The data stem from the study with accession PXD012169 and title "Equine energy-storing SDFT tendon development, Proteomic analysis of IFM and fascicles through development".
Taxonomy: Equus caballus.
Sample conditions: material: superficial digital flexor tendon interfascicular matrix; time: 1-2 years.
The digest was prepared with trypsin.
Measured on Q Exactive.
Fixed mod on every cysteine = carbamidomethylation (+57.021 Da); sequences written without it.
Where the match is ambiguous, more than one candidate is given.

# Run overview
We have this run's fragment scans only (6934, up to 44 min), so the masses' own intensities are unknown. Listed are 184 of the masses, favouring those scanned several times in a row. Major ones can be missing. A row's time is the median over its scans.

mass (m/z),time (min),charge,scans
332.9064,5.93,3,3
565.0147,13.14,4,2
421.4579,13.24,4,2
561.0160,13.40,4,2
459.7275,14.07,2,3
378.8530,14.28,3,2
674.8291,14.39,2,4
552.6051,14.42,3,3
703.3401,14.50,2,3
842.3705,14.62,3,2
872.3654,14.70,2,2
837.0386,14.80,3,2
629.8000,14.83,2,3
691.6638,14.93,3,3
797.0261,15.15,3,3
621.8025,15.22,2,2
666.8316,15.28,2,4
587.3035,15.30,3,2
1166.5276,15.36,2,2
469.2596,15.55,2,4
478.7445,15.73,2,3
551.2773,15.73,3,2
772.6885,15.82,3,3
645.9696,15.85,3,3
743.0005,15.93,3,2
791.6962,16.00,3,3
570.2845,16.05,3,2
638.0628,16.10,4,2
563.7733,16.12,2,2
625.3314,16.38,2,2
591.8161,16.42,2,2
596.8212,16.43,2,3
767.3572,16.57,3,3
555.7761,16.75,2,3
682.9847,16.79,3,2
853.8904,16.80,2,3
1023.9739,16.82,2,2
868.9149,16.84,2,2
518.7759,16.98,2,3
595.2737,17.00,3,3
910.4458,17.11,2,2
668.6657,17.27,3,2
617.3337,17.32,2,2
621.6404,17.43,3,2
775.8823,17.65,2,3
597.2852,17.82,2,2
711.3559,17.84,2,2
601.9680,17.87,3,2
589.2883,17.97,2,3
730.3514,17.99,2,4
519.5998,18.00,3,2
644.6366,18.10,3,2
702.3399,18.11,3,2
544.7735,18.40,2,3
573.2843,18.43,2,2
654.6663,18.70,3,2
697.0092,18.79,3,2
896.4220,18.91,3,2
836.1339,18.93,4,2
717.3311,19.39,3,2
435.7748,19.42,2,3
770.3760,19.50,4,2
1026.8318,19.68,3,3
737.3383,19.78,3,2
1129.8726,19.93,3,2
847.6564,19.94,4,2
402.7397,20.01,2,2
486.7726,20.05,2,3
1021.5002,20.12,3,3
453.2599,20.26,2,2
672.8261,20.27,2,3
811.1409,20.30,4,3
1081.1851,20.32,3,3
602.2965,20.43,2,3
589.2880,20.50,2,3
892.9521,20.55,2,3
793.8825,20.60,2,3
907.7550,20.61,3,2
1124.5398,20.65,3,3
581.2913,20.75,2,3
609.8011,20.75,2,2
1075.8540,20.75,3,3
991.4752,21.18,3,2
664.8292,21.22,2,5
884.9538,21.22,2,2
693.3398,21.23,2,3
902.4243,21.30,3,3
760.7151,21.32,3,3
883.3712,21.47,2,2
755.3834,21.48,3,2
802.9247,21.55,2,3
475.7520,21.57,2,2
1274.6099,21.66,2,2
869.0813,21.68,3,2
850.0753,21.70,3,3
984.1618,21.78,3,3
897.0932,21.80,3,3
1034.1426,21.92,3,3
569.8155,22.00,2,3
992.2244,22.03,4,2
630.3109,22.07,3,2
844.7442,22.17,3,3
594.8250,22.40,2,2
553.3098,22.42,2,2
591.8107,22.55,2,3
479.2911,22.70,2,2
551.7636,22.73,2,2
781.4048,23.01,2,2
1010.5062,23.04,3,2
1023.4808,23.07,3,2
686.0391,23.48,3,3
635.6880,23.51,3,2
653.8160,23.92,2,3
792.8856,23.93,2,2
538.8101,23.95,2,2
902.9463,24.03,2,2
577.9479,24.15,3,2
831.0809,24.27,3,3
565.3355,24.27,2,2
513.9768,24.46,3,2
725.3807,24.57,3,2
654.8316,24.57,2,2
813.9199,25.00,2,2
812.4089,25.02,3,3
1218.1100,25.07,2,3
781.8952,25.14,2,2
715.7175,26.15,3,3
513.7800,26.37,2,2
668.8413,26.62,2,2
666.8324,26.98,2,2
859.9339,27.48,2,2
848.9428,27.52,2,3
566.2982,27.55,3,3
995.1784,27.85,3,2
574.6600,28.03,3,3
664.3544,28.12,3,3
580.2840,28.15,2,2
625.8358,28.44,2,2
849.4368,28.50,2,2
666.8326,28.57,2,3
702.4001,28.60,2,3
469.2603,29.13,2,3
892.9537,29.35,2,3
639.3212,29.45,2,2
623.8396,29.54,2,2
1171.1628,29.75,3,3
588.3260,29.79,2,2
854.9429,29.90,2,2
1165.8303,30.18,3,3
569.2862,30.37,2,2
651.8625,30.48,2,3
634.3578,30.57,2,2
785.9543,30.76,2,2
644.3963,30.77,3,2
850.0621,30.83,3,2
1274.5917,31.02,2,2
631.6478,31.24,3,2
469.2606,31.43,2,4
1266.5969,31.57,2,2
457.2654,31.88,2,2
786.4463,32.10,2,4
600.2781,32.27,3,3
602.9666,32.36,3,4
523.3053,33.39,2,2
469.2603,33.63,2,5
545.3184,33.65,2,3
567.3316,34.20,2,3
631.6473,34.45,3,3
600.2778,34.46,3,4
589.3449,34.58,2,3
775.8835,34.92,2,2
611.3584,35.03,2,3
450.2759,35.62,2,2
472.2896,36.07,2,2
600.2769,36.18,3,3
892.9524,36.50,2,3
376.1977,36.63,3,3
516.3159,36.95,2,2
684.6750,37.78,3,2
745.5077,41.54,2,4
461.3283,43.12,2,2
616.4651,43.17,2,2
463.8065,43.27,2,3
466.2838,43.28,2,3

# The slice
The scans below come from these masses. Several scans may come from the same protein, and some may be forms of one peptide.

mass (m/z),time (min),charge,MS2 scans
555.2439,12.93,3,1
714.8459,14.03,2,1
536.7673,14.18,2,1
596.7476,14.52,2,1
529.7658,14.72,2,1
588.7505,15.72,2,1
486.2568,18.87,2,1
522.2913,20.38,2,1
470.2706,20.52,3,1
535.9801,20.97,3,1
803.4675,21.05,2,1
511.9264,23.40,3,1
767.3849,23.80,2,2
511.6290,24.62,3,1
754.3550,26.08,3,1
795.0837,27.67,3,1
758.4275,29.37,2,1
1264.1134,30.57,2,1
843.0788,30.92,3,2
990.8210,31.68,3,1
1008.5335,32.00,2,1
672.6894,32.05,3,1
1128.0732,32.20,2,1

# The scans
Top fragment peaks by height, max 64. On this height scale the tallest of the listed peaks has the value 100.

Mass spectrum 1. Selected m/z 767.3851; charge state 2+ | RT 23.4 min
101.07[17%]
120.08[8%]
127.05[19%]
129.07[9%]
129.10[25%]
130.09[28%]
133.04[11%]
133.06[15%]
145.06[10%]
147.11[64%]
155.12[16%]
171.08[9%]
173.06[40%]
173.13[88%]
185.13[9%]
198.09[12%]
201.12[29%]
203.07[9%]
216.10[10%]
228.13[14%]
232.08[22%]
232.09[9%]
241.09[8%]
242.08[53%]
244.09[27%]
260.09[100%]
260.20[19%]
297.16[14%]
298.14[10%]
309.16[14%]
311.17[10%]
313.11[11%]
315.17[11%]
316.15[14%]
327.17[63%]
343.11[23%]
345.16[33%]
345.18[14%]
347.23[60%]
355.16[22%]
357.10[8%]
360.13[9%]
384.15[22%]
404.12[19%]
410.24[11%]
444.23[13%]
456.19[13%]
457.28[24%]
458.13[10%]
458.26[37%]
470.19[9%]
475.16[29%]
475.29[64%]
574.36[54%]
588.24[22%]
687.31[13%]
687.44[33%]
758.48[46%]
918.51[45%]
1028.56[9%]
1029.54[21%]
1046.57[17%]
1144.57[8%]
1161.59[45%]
Ion assignments: immonium Q 101.07, y1-H2O 129.10, y1-NH3 130.09, immonium C(cam) 133.04, a2 145.06, y1 147.11, b2 173.06, internal SI-CO 173.13, internal AL 185.13, internal QS-H2O 198.09, internal SI 201.12, internal DS 203.07, internal QS 216.10, internal VQ 228.13, internal CA 232.08, a3 232.09, b3-H2O 242.08, internal DQ 244.09, b3 260.09, y2 260.20, internal VQS-H2O 297.16, internal DSI-H2O 298.14, internal VQS 315.17, internal DSI 316.15, internal CAL 345.16, y3 347.23, b4-H2O 355.16, internal QCA 360.13, internal DQC 404.12, internal CALV 444.23, y4-H2O 457.28, y4-NH3 458.26, b5-H2O 470.19, internal DQCA 475.16, y4 475.29, y5 574.36, y6 687.44, y7 758.48, y8 918.51, y9-H2O 1028.56, y9-NH3 1029.54, y9 1046.57, y10-NH3 1144.57, y10 1161.59
First choice: GDSIDQCALVQSIK (0.99)

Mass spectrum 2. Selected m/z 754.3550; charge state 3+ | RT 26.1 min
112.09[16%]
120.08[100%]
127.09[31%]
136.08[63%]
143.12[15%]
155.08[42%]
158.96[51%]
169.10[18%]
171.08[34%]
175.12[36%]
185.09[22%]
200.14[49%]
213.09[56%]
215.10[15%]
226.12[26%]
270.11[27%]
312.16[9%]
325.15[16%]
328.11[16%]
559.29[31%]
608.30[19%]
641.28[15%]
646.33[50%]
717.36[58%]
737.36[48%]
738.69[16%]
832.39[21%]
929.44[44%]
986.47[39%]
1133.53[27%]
Ion assignments: immonium R-NH3 112.09, immonium F 120.08, internal GP-CO 127.09, immonium Y 136.08, internal GP 155.08, internal PA 169.10, y1 175.12, internal DP-CO 185.09, internal DP 213.09, b2 215.10, internal GPA 226.12, internal GPD 270.11, internal PDV 312.16, internal DDP 328.11, y6 559.29, b6 641.28, y7 646.33, y8 717.36, y9 832.39, y10 929.44, y11 986.47, y12 1133.53
First choice: VDDPDVGPAYVFGPDASGGQAAR (0.90)

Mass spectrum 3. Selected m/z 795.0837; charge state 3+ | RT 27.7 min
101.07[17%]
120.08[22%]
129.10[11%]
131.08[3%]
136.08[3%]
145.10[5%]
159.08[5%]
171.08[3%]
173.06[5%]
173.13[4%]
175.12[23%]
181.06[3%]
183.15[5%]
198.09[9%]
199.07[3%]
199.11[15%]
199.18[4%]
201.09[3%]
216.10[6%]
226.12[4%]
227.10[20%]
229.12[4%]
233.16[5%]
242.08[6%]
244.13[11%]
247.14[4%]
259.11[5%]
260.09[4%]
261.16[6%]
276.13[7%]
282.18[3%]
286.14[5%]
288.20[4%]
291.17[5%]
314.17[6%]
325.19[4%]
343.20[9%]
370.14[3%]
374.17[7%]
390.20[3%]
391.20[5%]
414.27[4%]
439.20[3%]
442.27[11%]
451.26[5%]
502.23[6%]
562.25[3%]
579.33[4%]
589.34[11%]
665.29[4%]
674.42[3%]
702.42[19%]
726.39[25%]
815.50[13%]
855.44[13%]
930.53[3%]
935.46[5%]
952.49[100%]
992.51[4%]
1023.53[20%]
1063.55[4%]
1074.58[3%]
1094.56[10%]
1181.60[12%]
Ion assignments: immonium Q 101.07, immonium F 120.08, internal SA-CO 131.08, immonium Y 136.08, internal SA 159.08, internal DG 173.06, y1 175.12, internal SQ-H2O 198.09, internal SQ 216.10, b2-H2O 226.12, b2-NH3 227.10, internal ID 229.12, internal FL-CO 233.16, internal DGS-H2O 242.08, b2 244.13, internal VF 247.14, internal DGS 260.09, internal FL 261.16, internal FQ 276.13, internal IDG 286.14, y2 288.20, internal DVV 314.17, b3-H2O 325.19, b3 343.20, internal PEF 374.17, a4 414.27, internal FQY 439.20, b4 442.27, y3 451.26, internal PEFQ 502.23, y4 579.33, b5 589.34, internal PEFQY 665.29, a6 674.42, b6 702.42, y5 726.39, b7 815.50, y6 855.44, b8 930.53, y7-NH3 935.46, y7 952.49, y8 1023.53, b10 1074.58, y9 1094.56, y10 1181.60
First choice: KDVVFLIDGSQSAAPEFQYIR (0.99)

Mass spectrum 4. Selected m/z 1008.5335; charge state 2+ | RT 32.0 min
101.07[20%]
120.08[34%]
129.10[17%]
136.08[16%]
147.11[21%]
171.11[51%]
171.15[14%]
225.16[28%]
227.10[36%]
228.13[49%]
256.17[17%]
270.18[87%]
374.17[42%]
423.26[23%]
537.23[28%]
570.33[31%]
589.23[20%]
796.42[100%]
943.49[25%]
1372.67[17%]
Ion assignments: immonium Q 101.07, immonium F 120.08, y1-H2O 129.10, immonium Y 136.08, y1 147.11, b2 171.11, internal PE 227.10, internal VQ 228.13, internal GVV 256.17, b3 270.18, internal FPE 374.17, y3 423.26, internal PEFY 537.23, y4 570.33, y6 796.42, y7 943.49, y11 1372.67
First choice: IGVVQFSNEVFPEFYLK (0.99)

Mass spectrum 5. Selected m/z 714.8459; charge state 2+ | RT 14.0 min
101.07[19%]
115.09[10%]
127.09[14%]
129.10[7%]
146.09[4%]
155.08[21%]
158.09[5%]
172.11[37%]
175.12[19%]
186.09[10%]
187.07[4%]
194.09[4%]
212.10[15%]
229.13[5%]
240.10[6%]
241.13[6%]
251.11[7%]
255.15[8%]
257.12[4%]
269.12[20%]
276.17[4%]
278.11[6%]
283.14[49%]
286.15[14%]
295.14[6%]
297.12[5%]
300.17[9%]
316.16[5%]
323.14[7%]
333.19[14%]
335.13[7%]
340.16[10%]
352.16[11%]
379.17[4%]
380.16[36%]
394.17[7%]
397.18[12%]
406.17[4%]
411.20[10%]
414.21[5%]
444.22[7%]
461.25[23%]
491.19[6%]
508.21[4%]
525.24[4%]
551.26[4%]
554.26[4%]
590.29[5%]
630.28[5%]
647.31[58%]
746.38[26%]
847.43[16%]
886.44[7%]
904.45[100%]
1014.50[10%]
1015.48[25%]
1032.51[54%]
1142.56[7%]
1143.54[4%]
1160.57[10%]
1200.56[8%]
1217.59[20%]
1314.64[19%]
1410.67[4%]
Ion assignments: immonium Q 101.07, internal GP-CO 127.09, internal GP 155.08, y1-NH3 158.09, y1 175.12, internal GQ 186.09, internal GE 187.07, b3-H2O 194.09, b3 212.10, internal QQ-CO 229.13, a4 241.13, b4-H2O 251.11, internal QQ 257.12, b4 269.12, y2 276.17, internal PGQ 283.14, y3-NH3 316.16, y3 333.19, internal GPGQ 340.16, b5-H2O 379.17, b5-NH3 380.16, b5 397.18, internal PGQQ 411.20, y4-NH3 444.22, y4 461.25, b6-NH3 508.21, b6 525.24, y5 590.29, y6-NH3 630.28, y6 647.31, y7 746.38, y8 847.43, y9-H2O 886.44, y9 904.45, y10-H2O 1014.50, y10-NH3 1015.48, y10 1032.51, y11-H2O 1142.56, y11-NH3 1143.54, y11 1160.57, y12-NH3 1200.56, y12 1217.59, y13 1314.64
First choice: GGPGQQGTVGEQGTR (0.99)

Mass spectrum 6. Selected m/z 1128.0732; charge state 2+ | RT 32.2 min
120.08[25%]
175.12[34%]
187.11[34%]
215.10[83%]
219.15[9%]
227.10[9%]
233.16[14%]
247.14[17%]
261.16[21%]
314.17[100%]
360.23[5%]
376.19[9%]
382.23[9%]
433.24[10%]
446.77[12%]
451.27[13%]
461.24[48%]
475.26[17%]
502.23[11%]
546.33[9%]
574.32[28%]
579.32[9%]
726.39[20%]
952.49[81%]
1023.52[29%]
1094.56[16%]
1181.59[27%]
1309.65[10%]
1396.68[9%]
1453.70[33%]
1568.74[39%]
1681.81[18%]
Against scan 3, the neutral mass is about 128.10 Da lighter. Recurring here: that scan's y1, y3, y4, y5, y7, y8, y9 and y10. Shifted by that mass: scan 3's b3 to 215.10 (b2 here), b4 to 314.17 (b3 here), b5 to 461.24 (b4 here), b6 to 574.32 (b5 here).
Ion assignments: immonium F 120.08, y1 175.12, a2 187.11, b2 215.10, internal VF-CO 219.15, internal PE 227.10, internal FL-CO 233.16, internal VF 247.14, internal FL 261.16, b3 314.17, internal VFL 360.23, a4 433.24, y3 451.27, b4 461.24, internal PEFQ 502.23, a5 546.33, b5 574.32, y4 579.32, y5 726.39, y7 952.49, y8 1023.52, y9 1094.56, y10 1181.59, y11 1309.65, y12 1396.68, y13 1453.70, y14 1568.74, y15 1681.81
First choice: DVVFLIDGSQSAAPEFQYIR (0.99)

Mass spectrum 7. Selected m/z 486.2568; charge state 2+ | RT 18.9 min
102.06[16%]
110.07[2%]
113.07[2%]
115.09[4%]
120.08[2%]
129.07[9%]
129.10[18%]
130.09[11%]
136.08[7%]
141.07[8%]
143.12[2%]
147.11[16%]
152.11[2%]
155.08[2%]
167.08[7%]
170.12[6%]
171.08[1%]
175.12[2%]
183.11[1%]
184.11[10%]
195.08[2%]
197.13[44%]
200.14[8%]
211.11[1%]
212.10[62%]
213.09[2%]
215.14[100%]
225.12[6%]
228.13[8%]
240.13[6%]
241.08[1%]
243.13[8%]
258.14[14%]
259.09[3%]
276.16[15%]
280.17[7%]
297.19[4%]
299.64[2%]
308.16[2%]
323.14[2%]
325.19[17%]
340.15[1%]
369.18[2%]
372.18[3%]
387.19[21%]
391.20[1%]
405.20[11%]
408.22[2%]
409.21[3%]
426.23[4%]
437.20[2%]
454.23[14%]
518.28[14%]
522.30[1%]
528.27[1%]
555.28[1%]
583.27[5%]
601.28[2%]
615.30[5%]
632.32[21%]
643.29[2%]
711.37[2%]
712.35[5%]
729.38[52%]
Ion assignments: a1 102.06, y1-H2O 129.10, y1-NH3 130.09, y1 147.11, internal PN-CO 184.11, internal NI-CO 200.14, internal PN 212.10, a2 215.14, b2-H2O 225.12, internal NI 228.13, internal EE-H2O 241.08, b2 243.13, y2-H2O 258.14, internal EE 259.09, y2 276.16, internal LPN 325.19, internal IEE 372.18, y3-H2O 387.19, y3 405.20, a4 426.23, b4-NH3 437.20, b4 454.23, y4 518.28, internal PNIEE 583.27, y5-NH3 615.30, y5 632.32, y6-H2O 711.37, y6-NH3 712.35, y6 729.38
First choice: ELPNIEEK (0.99)

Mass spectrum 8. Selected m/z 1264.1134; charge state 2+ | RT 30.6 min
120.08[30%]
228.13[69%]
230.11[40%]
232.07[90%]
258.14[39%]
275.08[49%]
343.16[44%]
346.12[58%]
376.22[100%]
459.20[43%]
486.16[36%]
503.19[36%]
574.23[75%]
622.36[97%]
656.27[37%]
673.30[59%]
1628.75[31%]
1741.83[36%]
Ion assignments: immonium F 120.08, internal NL 228.13, internal TQ 230.11, b2 232.07, y2-NH3 258.14, internal CN 275.08, internal NLD 343.16, b3 346.12, y3 376.22, b4 459.20, internal CNLD 503.19, b5 574.23, y5 622.36, b6-NH3 656.27, b6 673.30, y15 1628.75, y16 1741.83
First choice: ACNLDVILGFDGSSDQNVFVTQK (0.90)

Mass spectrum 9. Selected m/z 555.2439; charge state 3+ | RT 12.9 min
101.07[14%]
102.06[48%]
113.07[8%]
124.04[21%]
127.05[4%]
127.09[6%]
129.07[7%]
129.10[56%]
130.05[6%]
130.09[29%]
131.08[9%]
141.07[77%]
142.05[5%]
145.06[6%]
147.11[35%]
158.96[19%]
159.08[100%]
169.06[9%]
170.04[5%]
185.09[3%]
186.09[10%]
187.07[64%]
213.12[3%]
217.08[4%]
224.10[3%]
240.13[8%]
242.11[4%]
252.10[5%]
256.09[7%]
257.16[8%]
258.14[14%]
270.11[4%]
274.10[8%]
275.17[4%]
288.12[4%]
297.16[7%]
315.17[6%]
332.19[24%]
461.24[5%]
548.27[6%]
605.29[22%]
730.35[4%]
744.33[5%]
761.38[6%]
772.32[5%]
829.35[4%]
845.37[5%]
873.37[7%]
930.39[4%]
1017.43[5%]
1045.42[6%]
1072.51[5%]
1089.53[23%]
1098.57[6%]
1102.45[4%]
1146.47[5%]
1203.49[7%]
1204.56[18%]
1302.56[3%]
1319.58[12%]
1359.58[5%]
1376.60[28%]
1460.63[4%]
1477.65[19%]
Ion assignments: immonium Q 101.07, immonium E 102.06, internal GS-H2O 127.05, y1-H2O 129.10, y1-NH3 130.09, internal GS 145.06, y1 147.11, a2 159.08, b2-H2O 169.06, internal GQ 186.09, b2 187.07, internal SE 217.08, internal TGD-H2O 256.09, y2-H2O 257.16, y2-NH3 258.14, b3-H2O 270.11, internal TGD 274.10, y2 275.17, b3 288.12, y3-NH3 315.17, y3 332.19, y4 461.24, y5 548.27, y6 605.29, y8 761.38, y11-NH3 1072.51, y11 1089.53, b13 1203.49, y12 1204.56, y13-NH3 1302.56, y13 1319.58, y14-NH3 1359.58, y14 1376.60, y15-NH3 1460.63, y15 1477.65
First choice: GETGDDGRDGVGSEGQK (0.99)

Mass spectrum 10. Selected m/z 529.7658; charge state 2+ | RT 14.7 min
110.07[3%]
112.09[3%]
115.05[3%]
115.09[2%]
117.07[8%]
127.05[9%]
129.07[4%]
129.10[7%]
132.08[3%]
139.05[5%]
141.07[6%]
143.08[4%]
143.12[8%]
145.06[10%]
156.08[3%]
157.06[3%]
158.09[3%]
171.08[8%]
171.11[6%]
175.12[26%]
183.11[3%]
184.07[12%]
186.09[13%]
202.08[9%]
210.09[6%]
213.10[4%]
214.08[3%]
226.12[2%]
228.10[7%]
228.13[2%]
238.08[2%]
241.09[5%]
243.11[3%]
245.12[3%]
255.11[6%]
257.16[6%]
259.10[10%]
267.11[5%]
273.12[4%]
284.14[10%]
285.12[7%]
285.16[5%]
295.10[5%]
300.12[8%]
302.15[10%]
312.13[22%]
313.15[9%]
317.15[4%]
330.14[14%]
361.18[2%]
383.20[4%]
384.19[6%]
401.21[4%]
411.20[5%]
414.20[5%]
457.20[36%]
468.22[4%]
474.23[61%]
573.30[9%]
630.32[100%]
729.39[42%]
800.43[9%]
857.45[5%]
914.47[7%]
Ion assignments: immonium R-NH3 112.09, internal GG 115.05, a2 117.07, b2-H2O 127.05, internal GA 129.07, internal P(ox)G-CO 143.08, internal AV-CO 143.12, b2 145.06, y1-NH3 158.09, internal P(ox)G 171.08, internal AV 171.11, y1 175.12, b3-H2O 184.07, internal GGA 186.09, b3 202.08, internal GAV 228.13, b4-H2O 241.09, b4 259.10, internal SGGA 273.12, internal GGAV 285.16, internal P(ox)GE 300.12, a5 302.15, b5-H2O 312.13, b5 330.14, y3 361.18, b6-H2O 411.20, y4-NH3 457.20, b7-H2O 468.22, y4 474.23, y5 573.30, y6 630.32, y7 729.39, y8 800.43, y9 857.45, y10 914.47
First choice: GSGGAVGVP(ox)GER (0.90)

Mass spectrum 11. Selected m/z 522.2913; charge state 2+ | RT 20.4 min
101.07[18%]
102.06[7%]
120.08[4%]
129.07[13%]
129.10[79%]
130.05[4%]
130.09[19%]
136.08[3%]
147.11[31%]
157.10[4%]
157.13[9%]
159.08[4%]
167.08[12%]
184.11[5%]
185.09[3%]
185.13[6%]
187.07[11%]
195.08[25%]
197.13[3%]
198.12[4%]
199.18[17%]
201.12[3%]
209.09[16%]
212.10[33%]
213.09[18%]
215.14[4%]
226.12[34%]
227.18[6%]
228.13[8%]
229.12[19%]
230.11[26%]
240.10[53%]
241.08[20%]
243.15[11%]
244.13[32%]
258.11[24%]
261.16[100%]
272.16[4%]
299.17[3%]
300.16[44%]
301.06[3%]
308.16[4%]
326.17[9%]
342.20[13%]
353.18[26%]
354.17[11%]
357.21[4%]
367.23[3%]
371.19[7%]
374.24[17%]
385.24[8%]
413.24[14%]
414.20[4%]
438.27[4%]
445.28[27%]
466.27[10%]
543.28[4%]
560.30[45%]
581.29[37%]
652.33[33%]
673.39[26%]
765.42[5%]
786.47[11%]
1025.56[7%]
Ion assignments: a1 101.07, immonium E 102.06, y1-H2O 129.10, y1-NH3 130.09, y1 147.11, internal AI-CO 157.13, internal DA-CO 159.08, internal AI 185.13, internal DA 187.07, internal II-CO 199.18, internal ID-CO 201.12, internal II 227.18, internal IN 228.13, internal ID 229.12, a2 230.11, b2-H2O 240.10, b2-NH3 241.08, y2-H2O 243.15, y2-NH3 244.13, b2 258.11, y2 261.16, internal AIN 299.17, internal IDA 300.16, internal IID 342.20, b3-H2O 353.18, b3-NH3 354.17, y3-NH3 357.21, b3 371.19, y3 374.24, internal IIDA 413.24, internal DAIN 414.20, y4 445.28, b4-H2O 466.27, y5-NH3 543.28, y5 560.30, b5-H2O 581.29, b6-H2O 652.33, y6 673.39, b7-H2O 765.42, y7 786.47
First choice: QEIIDAINK (0.99)

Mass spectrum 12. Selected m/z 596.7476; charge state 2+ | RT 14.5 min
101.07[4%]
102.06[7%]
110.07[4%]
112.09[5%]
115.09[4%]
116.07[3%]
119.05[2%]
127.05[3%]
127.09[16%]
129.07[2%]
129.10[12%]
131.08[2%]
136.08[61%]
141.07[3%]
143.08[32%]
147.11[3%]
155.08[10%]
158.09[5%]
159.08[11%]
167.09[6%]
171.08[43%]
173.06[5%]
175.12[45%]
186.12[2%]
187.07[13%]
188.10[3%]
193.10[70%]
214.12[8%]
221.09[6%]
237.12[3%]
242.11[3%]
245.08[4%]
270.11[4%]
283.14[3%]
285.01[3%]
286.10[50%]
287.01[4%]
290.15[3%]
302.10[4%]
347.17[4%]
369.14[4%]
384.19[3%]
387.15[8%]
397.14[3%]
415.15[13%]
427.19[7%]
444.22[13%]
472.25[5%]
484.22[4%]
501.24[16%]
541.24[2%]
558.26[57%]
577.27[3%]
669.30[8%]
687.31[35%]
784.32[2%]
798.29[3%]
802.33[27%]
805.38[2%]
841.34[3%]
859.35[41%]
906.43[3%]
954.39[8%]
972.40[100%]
Ion assignments: immonium E 102.06, immonium R-NH3 112.09, internal GP-CO 127.09, immonium Y 136.08, internal P(ox)G-CO 143.08, internal GP 155.08, y1-NH3 158.09, internal EG-CO 159.08, internal P(ox)G 171.08, internal GD 173.06, y1 175.12, internal EG 187.07, a2 193.10, b2 221.09, internal DE 245.08, internal PGD 270.11, internal P(ox)GD 286.10, y2 290.15, internal GDE 302.10, y3 347.17, internal P(ox)GDE 415.15, y4-NH3 427.19, y4 444.22, y5-NH3 484.22, y5 501.24, y6-NH3 541.24, y6 558.26, y7-H2O 669.30, y7 687.31, y8-H2O 784.32, y8 802.33, y9-H2O 841.34, y9 859.35, y10-H2O 954.39, y10 972.40
First choice: GYP(ox)GDEGGPGDR (0.90)

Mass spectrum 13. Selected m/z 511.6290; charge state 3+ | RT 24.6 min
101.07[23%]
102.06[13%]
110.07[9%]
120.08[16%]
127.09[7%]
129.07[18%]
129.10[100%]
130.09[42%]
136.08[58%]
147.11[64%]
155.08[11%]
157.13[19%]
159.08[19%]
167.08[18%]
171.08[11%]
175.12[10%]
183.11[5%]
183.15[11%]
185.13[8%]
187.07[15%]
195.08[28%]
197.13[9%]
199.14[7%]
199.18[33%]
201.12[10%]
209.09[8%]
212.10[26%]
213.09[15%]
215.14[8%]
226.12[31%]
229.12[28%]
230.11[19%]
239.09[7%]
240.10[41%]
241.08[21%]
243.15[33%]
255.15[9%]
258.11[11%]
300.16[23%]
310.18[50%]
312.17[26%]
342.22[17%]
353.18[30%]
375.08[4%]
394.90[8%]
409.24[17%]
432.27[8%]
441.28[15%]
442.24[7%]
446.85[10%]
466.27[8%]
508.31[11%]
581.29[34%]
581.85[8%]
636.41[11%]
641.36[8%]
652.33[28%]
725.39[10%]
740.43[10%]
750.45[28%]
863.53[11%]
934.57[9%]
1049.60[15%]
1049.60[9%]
Relative to scan 11, this peptide measures about 489.30 Da heavier. The peaks in common include scan 11's b2 and y1. Moved by the same mass: scan 11's y2 to 750.45 (y6 here), y3 to 863.53 (y7 here), y4 to 934.57 (y8 here), y5 to 1049.60 (y9 here).
Ion assignments: a1 101.07, immonium E 102.06, y1-H2O 129.10, y1-NH3 130.09, immonium Y 136.08, y1 147.11, internal AI-CO 157.13, internal DA-CO 159.08, internal AI 185.13, internal DA 187.07, internal VV 199.14, internal ID-CO 201.12, internal ID 229.12, a2 230.11, b2-H2O 240.10, b2-NH3 241.08, internal NK 243.15, b2 258.11, internal IDA 300.16, y2 310.18, internal NKV 342.22, b3-H2O 353.18, y3 409.24, y7^2 432.27, internal NKVV 441.28, b4-H2O 466.27, y4 508.31, b5-H2O 581.29, y10^2 581.85, y5 636.41, b6-H2O 652.33, y6 750.45, y7 863.53, y8 934.57, y9 1049.60
First choice: QEIIDAINKVVYK (0.99)

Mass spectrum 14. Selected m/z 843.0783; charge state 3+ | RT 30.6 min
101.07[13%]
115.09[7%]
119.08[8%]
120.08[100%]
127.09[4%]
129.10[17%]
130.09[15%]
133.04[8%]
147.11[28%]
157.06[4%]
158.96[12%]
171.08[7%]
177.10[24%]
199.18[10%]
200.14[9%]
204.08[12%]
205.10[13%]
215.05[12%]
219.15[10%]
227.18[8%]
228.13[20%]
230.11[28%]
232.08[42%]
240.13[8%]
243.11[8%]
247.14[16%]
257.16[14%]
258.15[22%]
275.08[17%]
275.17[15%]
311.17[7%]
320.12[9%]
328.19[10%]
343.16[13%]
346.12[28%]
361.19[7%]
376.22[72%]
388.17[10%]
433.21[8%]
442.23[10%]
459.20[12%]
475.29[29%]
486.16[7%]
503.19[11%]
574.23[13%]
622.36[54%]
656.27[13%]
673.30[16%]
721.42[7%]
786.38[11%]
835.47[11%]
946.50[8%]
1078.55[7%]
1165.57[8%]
The same neutral mass as scan 8, in a different charge state and at about the same time. Recurring here: scan 8's b2, b3, b4, b5, b6, y3 and y5.
Ion assignments: immonium Q 101.07, immonium F 120.08, y1-H2O 129.10, y1-NH3 130.09, immonium C(cam) 133.04, y1 147.11, internal GF-CO 177.10, internal IL-CO 199.18, internal NL-CO 200.14, a2 204.08, internal GF 205.10, internal VF-CO 219.15, internal IL 227.18, internal NL 228.13, internal TQ 230.11, b2 232.08, internal QN 243.11, internal VF 247.14, y2-H2O 257.16, y2-NH3 258.15, internal CN 275.08, y2 275.17, internal GFD 320.12, internal LDV 328.19, internal NLD 343.16, b3 346.12, internal NVF 361.19, y3 376.22, internal CNL 388.17, internal LGFD 433.21, internal NLDV 442.23, b4 459.20, y4 475.29, internal CNLD 503.19, b5 574.23, y5 622.36, b6-NH3 656.27, b6 673.30, y6 721.42, b7 786.38, y7 835.47, y8-NH3 946.50, y9 1078.55
First choice: ACNLDVILGFDGSSDQNVFVTQK (0.99)

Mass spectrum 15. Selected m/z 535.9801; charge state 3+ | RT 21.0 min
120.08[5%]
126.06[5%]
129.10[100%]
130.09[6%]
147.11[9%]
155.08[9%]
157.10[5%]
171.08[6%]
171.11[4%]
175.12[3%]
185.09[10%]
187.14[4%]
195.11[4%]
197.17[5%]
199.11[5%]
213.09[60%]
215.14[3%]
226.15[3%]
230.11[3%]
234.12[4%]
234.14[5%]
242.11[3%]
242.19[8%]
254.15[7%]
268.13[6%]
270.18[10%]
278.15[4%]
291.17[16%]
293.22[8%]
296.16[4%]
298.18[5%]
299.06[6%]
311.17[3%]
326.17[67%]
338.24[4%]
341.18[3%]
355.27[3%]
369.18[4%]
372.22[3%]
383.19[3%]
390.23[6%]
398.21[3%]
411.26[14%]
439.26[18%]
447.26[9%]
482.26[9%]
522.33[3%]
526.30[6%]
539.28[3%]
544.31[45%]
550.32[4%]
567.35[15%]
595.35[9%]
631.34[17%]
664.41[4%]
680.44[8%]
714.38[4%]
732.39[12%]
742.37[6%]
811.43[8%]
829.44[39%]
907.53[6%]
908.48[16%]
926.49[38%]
Ion assignments: y1-H2O 129.10, y1-NH3 130.09, y1 147.11, y2 234.14, internal SPG 242.11, b2 242.19, internal PGV 254.15, internal PPT-H2O 278.15, y3 291.17, internal PPT 296.16, internal PGVG 311.17, internal PDL 326.17, internal KPD 341.18, y4-H2O 372.22, internal PPTS 383.19, y4 390.23, internal PGVGS 398.21, internal PDLL 439.26, y5 447.26, y6-H2O 526.30, internal PTSPGV 539.28, y6 544.31, b5-NH3 550.32, b5 567.35, y7 631.34, b6 680.44, y8-H2O 714.38, y8 732.39, y9-H2O 811.43, y9 829.44, y10-H2O 908.48, y10 926.49
First choice: LKPDLLPPTSPGVGSK (0.99)

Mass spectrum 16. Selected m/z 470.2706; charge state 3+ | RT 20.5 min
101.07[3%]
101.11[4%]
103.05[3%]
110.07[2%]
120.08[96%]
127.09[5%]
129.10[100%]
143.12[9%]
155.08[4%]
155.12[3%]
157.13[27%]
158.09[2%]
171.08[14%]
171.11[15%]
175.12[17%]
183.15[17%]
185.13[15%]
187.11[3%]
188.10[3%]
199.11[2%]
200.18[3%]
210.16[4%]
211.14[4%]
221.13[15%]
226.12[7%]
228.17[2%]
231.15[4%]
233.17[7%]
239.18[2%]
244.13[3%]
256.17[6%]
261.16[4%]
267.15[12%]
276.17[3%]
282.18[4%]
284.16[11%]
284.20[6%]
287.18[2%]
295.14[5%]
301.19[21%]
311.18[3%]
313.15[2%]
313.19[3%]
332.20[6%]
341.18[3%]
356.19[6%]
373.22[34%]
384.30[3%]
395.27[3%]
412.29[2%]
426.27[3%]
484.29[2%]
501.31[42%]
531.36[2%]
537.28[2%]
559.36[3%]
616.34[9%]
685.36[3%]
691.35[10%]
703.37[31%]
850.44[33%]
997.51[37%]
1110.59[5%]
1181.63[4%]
Ion assignments: a1 101.11, immonium F 120.08, internal VA-CO 143.12, internal AI-CO 157.13, y1-NH3 158.09, internal VA 171.11, y1 175.12, internal AI 185.13, y3^2 187.11, internal PT 199.11, a2 200.18, b2-H2O 210.16, b2-NH3 211.14, b2 228.17, internal IF-CO 233.17, internal DK 244.13, internal IF 261.16, internal FF-CO 267.15, y2 276.17, b3-NH3 282.18, internal VAI 284.20, internal FF 295.14, internal AIF 332.20, internal DKP 341.18, y3-NH3 356.19, y3 373.22, a4 384.30, b4-NH3 395.27, b4 412.29, y4-NH3 484.29, y4 501.31, a5 531.36, b5 559.36, y5 616.34, y6-H2O 685.36, y6 703.37, y7 850.44, y8 997.51, y9 1110.59, y10 1181.63
First choice: KVAIFFSDKPTR (0.99)

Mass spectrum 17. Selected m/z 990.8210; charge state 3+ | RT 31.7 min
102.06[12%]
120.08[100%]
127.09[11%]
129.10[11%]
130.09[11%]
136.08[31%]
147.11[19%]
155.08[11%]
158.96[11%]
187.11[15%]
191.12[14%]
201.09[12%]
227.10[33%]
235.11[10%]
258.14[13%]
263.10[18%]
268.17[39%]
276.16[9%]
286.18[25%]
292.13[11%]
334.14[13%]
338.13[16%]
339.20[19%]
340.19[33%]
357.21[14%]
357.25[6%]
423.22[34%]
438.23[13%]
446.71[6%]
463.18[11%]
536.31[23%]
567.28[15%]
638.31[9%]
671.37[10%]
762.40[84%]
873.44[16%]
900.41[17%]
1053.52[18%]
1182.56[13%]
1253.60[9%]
Ion assignments: immonium E 102.06, immonium F 120.08, internal GP-CO 127.09, y1-H2O 129.10, y1-NH3 130.09, immonium Y 136.08, y1 147.11, internal GP 155.08, b2 187.11, internal EA 201.09, internal PE 227.10, internal FD-CO 235.11, y2-H2O 258.14, internal FD 263.10, b3-H2O 268.17, y2 276.16, b3 286.18, internal YQ 292.13, internal AFD 334.14, internal PEL 340.19, internal SVVA 357.21, y3 423.22, internal PSGPV 438.23, internal EAFD 463.18, y4 536.31, internal PSGPVE 567.28, b7 671.37, y6 762.40, y7-NH3 873.44, y8 1053.52, y9 1182.56, y10 1253.60
First choice: VSVVANTPSGPVEAFDFAEYQPELFEK (0.90)

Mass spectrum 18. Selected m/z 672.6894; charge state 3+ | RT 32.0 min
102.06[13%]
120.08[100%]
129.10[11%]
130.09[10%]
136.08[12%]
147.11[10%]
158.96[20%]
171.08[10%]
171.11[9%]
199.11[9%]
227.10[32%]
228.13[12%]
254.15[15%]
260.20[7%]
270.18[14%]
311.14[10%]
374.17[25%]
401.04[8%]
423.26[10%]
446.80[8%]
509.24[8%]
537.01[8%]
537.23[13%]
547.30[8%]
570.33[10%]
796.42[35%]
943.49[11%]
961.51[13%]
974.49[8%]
The same neutral mass as scan 4, at another charge and at about the same time. Recurring here: that scan's b2, b3, y1, y3, y4, y6 and y7.
Ion assignments: immonium E 102.06, immonium F 120.08, y1-H2O 129.10, y1-NH3 130.09, immonium Y 136.08, y1 147.11, b2 171.11, internal PE-CO 199.11, internal PE 227.10, internal VQ 228.13, y2 260.20, b3 270.18, internal FY 311.14, internal FPE 374.17, y3 423.26, internal PEFY 537.23, y4 570.33, y6 796.42, y7 943.49, b9 974.49
First choice: IGVVQFSNEVFPEFYLK (0.99)

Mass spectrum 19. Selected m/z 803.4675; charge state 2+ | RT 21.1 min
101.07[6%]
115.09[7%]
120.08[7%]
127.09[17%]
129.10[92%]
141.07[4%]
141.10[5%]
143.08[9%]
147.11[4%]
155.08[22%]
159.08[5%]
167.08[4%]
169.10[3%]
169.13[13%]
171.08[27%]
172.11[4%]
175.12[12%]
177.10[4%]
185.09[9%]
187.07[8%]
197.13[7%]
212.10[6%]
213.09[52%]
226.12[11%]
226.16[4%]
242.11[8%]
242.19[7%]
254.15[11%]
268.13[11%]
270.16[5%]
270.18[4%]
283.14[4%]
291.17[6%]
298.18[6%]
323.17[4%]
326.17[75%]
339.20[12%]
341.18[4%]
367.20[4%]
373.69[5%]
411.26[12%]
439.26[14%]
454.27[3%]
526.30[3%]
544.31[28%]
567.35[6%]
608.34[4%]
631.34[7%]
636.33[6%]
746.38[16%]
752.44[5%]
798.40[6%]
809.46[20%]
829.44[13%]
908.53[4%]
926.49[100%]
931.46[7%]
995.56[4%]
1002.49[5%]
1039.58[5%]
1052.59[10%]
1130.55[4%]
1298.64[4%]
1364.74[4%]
Same neutral mass as scan 15, in a different charge state and at about the same time. Shared peaks include scan 15's b2, b5, y1, y3, y6, y7, y9 and y10.
Ion assignments: y1-H2O 129.10, y1 147.11, internal SPG 242.11, b2 242.19, internal PGV 254.15, y3 291.17, internal PDL 326.17, internal KPD 341.18, internal PDLL 439.26, b4 454.27, y6-H2O 526.30, y6 544.31, b5 567.35, y7 631.34, y9 829.44, y10 926.49, y11 1039.58, y14 1364.74
First choice: LKPDLLPPTSPGVGSK (0.99)

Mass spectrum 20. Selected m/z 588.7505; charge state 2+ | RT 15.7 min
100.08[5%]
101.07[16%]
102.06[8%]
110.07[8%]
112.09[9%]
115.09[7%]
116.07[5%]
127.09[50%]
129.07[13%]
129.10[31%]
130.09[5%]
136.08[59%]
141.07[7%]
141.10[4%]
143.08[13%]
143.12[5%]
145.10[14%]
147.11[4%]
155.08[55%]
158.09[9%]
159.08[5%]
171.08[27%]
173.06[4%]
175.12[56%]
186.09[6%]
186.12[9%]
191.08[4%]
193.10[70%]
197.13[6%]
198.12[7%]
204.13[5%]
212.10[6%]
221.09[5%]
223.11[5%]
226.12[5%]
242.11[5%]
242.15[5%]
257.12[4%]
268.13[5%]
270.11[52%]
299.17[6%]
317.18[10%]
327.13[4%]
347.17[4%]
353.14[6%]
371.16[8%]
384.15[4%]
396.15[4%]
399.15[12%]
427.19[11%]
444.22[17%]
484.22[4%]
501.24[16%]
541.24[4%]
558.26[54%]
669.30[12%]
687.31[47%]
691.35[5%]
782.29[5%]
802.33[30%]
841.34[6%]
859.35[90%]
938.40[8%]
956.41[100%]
Against scan 12, the neutral mass is about 15.99 Da lighter. Recurring here: that scan's y1, y3, y4, y5, y6, y7, y8 and y9. Shifted by that mass: scan 12's y10 to 956.41.
Ion assignments: immonium E 102.06, immonium R-NH3 112.09, internal PG-CO 127.09, immonium Y 136.08, internal PG 155.08, y1-NH3 158.09, internal GD 173.06, y1 175.12, a2 193.10, internal GGP 212.10, b2 221.09, internal PGD 270.11, internal GPGD 327.13, y3 347.17, internal PGDE 399.15, y4-NH3 427.19, y4 444.22, y5-NH3 484.22, y5 501.24, y6-NH3 541.24, y6 558.26, y7-H2O 669.30, y7 687.31, y8 802.33, y9-H2O 841.34, y9 859.35, y10-H2O 938.40, y10 956.41
First choice: GYPGDEGGPGDR (0.99)

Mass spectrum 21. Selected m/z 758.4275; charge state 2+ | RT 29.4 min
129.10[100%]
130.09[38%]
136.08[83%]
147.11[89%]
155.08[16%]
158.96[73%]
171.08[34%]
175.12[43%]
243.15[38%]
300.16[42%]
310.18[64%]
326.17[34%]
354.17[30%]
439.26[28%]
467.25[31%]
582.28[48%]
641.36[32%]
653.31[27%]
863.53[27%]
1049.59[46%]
Relative to scan 13, this peptide measures about 17.02 Da lighter. Shared peaks include scan 13's y1, y2, y7 and y9.
Ion assignments: y1-H2O 129.10, y1-NH3 130.09, immonium Y 136.08, y1 147.11, internal NK 243.15, internal IDA 300.16, y2 310.18, a3 326.17, b3 354.17, a4 439.26, b4 467.25, b5 582.28, b6 653.31, y7 863.53, y9 1049.59
First choice: (pyro)-QEIIDAINKVVYK (0.99)

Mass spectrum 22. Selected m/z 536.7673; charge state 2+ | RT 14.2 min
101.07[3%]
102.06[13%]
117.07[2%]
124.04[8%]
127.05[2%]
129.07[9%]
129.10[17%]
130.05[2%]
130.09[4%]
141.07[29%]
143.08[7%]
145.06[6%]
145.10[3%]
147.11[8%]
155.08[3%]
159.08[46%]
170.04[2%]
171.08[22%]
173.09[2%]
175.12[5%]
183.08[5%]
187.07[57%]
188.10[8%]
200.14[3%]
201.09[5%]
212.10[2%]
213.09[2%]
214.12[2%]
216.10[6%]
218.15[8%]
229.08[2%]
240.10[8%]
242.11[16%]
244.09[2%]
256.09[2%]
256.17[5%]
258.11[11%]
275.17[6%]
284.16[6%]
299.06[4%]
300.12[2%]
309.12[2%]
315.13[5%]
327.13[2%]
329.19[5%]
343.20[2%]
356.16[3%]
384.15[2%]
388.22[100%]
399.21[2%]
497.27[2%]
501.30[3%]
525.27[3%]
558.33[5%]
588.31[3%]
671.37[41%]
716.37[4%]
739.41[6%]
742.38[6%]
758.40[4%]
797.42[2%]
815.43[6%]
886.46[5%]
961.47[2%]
Ion assignments: nothing assigned
First choice: none found

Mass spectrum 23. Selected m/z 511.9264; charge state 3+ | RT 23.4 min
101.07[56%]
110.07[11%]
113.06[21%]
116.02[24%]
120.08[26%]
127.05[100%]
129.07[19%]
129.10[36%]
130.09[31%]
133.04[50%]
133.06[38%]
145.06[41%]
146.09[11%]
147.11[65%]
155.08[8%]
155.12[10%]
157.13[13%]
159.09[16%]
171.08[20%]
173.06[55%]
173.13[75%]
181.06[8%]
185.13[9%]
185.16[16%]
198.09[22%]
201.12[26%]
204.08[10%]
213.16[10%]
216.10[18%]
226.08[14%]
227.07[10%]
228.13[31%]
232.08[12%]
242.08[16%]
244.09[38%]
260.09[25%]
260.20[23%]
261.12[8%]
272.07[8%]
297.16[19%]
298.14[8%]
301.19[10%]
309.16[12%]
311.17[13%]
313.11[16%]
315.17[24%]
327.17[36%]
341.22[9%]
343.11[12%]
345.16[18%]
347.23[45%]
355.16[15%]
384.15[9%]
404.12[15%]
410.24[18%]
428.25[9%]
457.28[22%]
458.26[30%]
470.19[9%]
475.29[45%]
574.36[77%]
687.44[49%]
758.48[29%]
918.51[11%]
Same neutral mass as scan 1, in a different charge state and at about the same time. Shared peaks include scan 1's y1, y2, y3, y4, y5, y6, y7 and y8.
Ion assignments: immonium Q 101.07, y1-H2O 129.10, y1-NH3 130.09, immonium C(cam) 133.04, a2 145.06, y1 147.11, b2 173.06, b3-H2O 242.08, b3 260.09, y2 260.20, internal VQS-H2O 297.16, internal VQS 315.17, internal LVQ 341.22, internal CAL 345.16, y3 347.23, b4-H2O 355.16, internal DQC 404.12, internal LVQS 428.25, y4-H2O 457.28, y4-NH3 458.26, b5-H2O 470.19, y4 475.29, y5 574.36, y6 687.44, y7 758.48, y8 918.51
First choice: GDSIDQCALVQSIK (0.99)

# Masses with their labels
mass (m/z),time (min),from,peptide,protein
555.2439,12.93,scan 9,GETGDDGRDGVGSEGQK,COL6A3
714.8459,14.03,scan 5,GGPGQQGTVGEQGTR,COL6A3
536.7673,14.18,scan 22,not assigned,-
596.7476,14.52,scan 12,GYP(ox)GDEGGPGDR,COL6A3
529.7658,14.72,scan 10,GSGGAVGVP(ox)GER,COL6A3
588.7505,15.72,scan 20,GYPGDEGGPGDR,COL6A3
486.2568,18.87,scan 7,ELPNIEEK,COL6A3
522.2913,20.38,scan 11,QEIIDAINK,COL6A3
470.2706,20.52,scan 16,KVAIFFSDKPTR,COL6A3
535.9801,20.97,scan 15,LKPDLLPPTSPGVGSK,COL6A3
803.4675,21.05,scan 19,LKPDLLPPTSPGVGSK,COL6A3
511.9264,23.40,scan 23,GDSIDQCALVQSIK,COL6A3
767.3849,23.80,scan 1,GDSIDQCALVQSIK,COL6A3
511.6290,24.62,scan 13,QEIIDAINKVVYK,COL6A3
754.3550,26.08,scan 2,VDDPDVGPAYVFGPDASGGQAAR,COL18A1
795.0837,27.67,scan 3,KDVVFLIDGSQSAAPEFQYIR,COL6A3
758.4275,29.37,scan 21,(pyro)-QEIIDAINKVVYK,COL6A3
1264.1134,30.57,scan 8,ACNLDVILGFDGSSDQNVFVTQK,COL6A3
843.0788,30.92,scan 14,ACNLDVILGFDGSSDQNVFVTQK,COL6A3
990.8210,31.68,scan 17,VSVVANTPSGPVEAFDFAEYQPELFEK,COL6A3
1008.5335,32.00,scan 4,IGVVQFSNEVFPEFYLK,COL6A3
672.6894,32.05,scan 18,IGVVQFSNEVFPEFYLK,COL6A3
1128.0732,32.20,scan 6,DVVFLIDGSQSAAPEFQYIR,COL6A3

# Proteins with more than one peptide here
- Scans 1, 3, 4, 5, 6, 7, 8, 9, 10, 11, 12, 13, 14, 15, 16, 17, 18, 19, 20, 21 and 23: 15 peptides of Collagen alpha-3(VI) chain (COL6A3, A0A5F5PTP6). These scans cover residues 1322-1358, 1581-1597, 1707-1714, 1806-1818, 1940-1962, 1993-2019, 2168-2179, 2319-2333, 2358-2369, 2397-2413, 2477-2490 and 2616-2627 of its 3273 residues.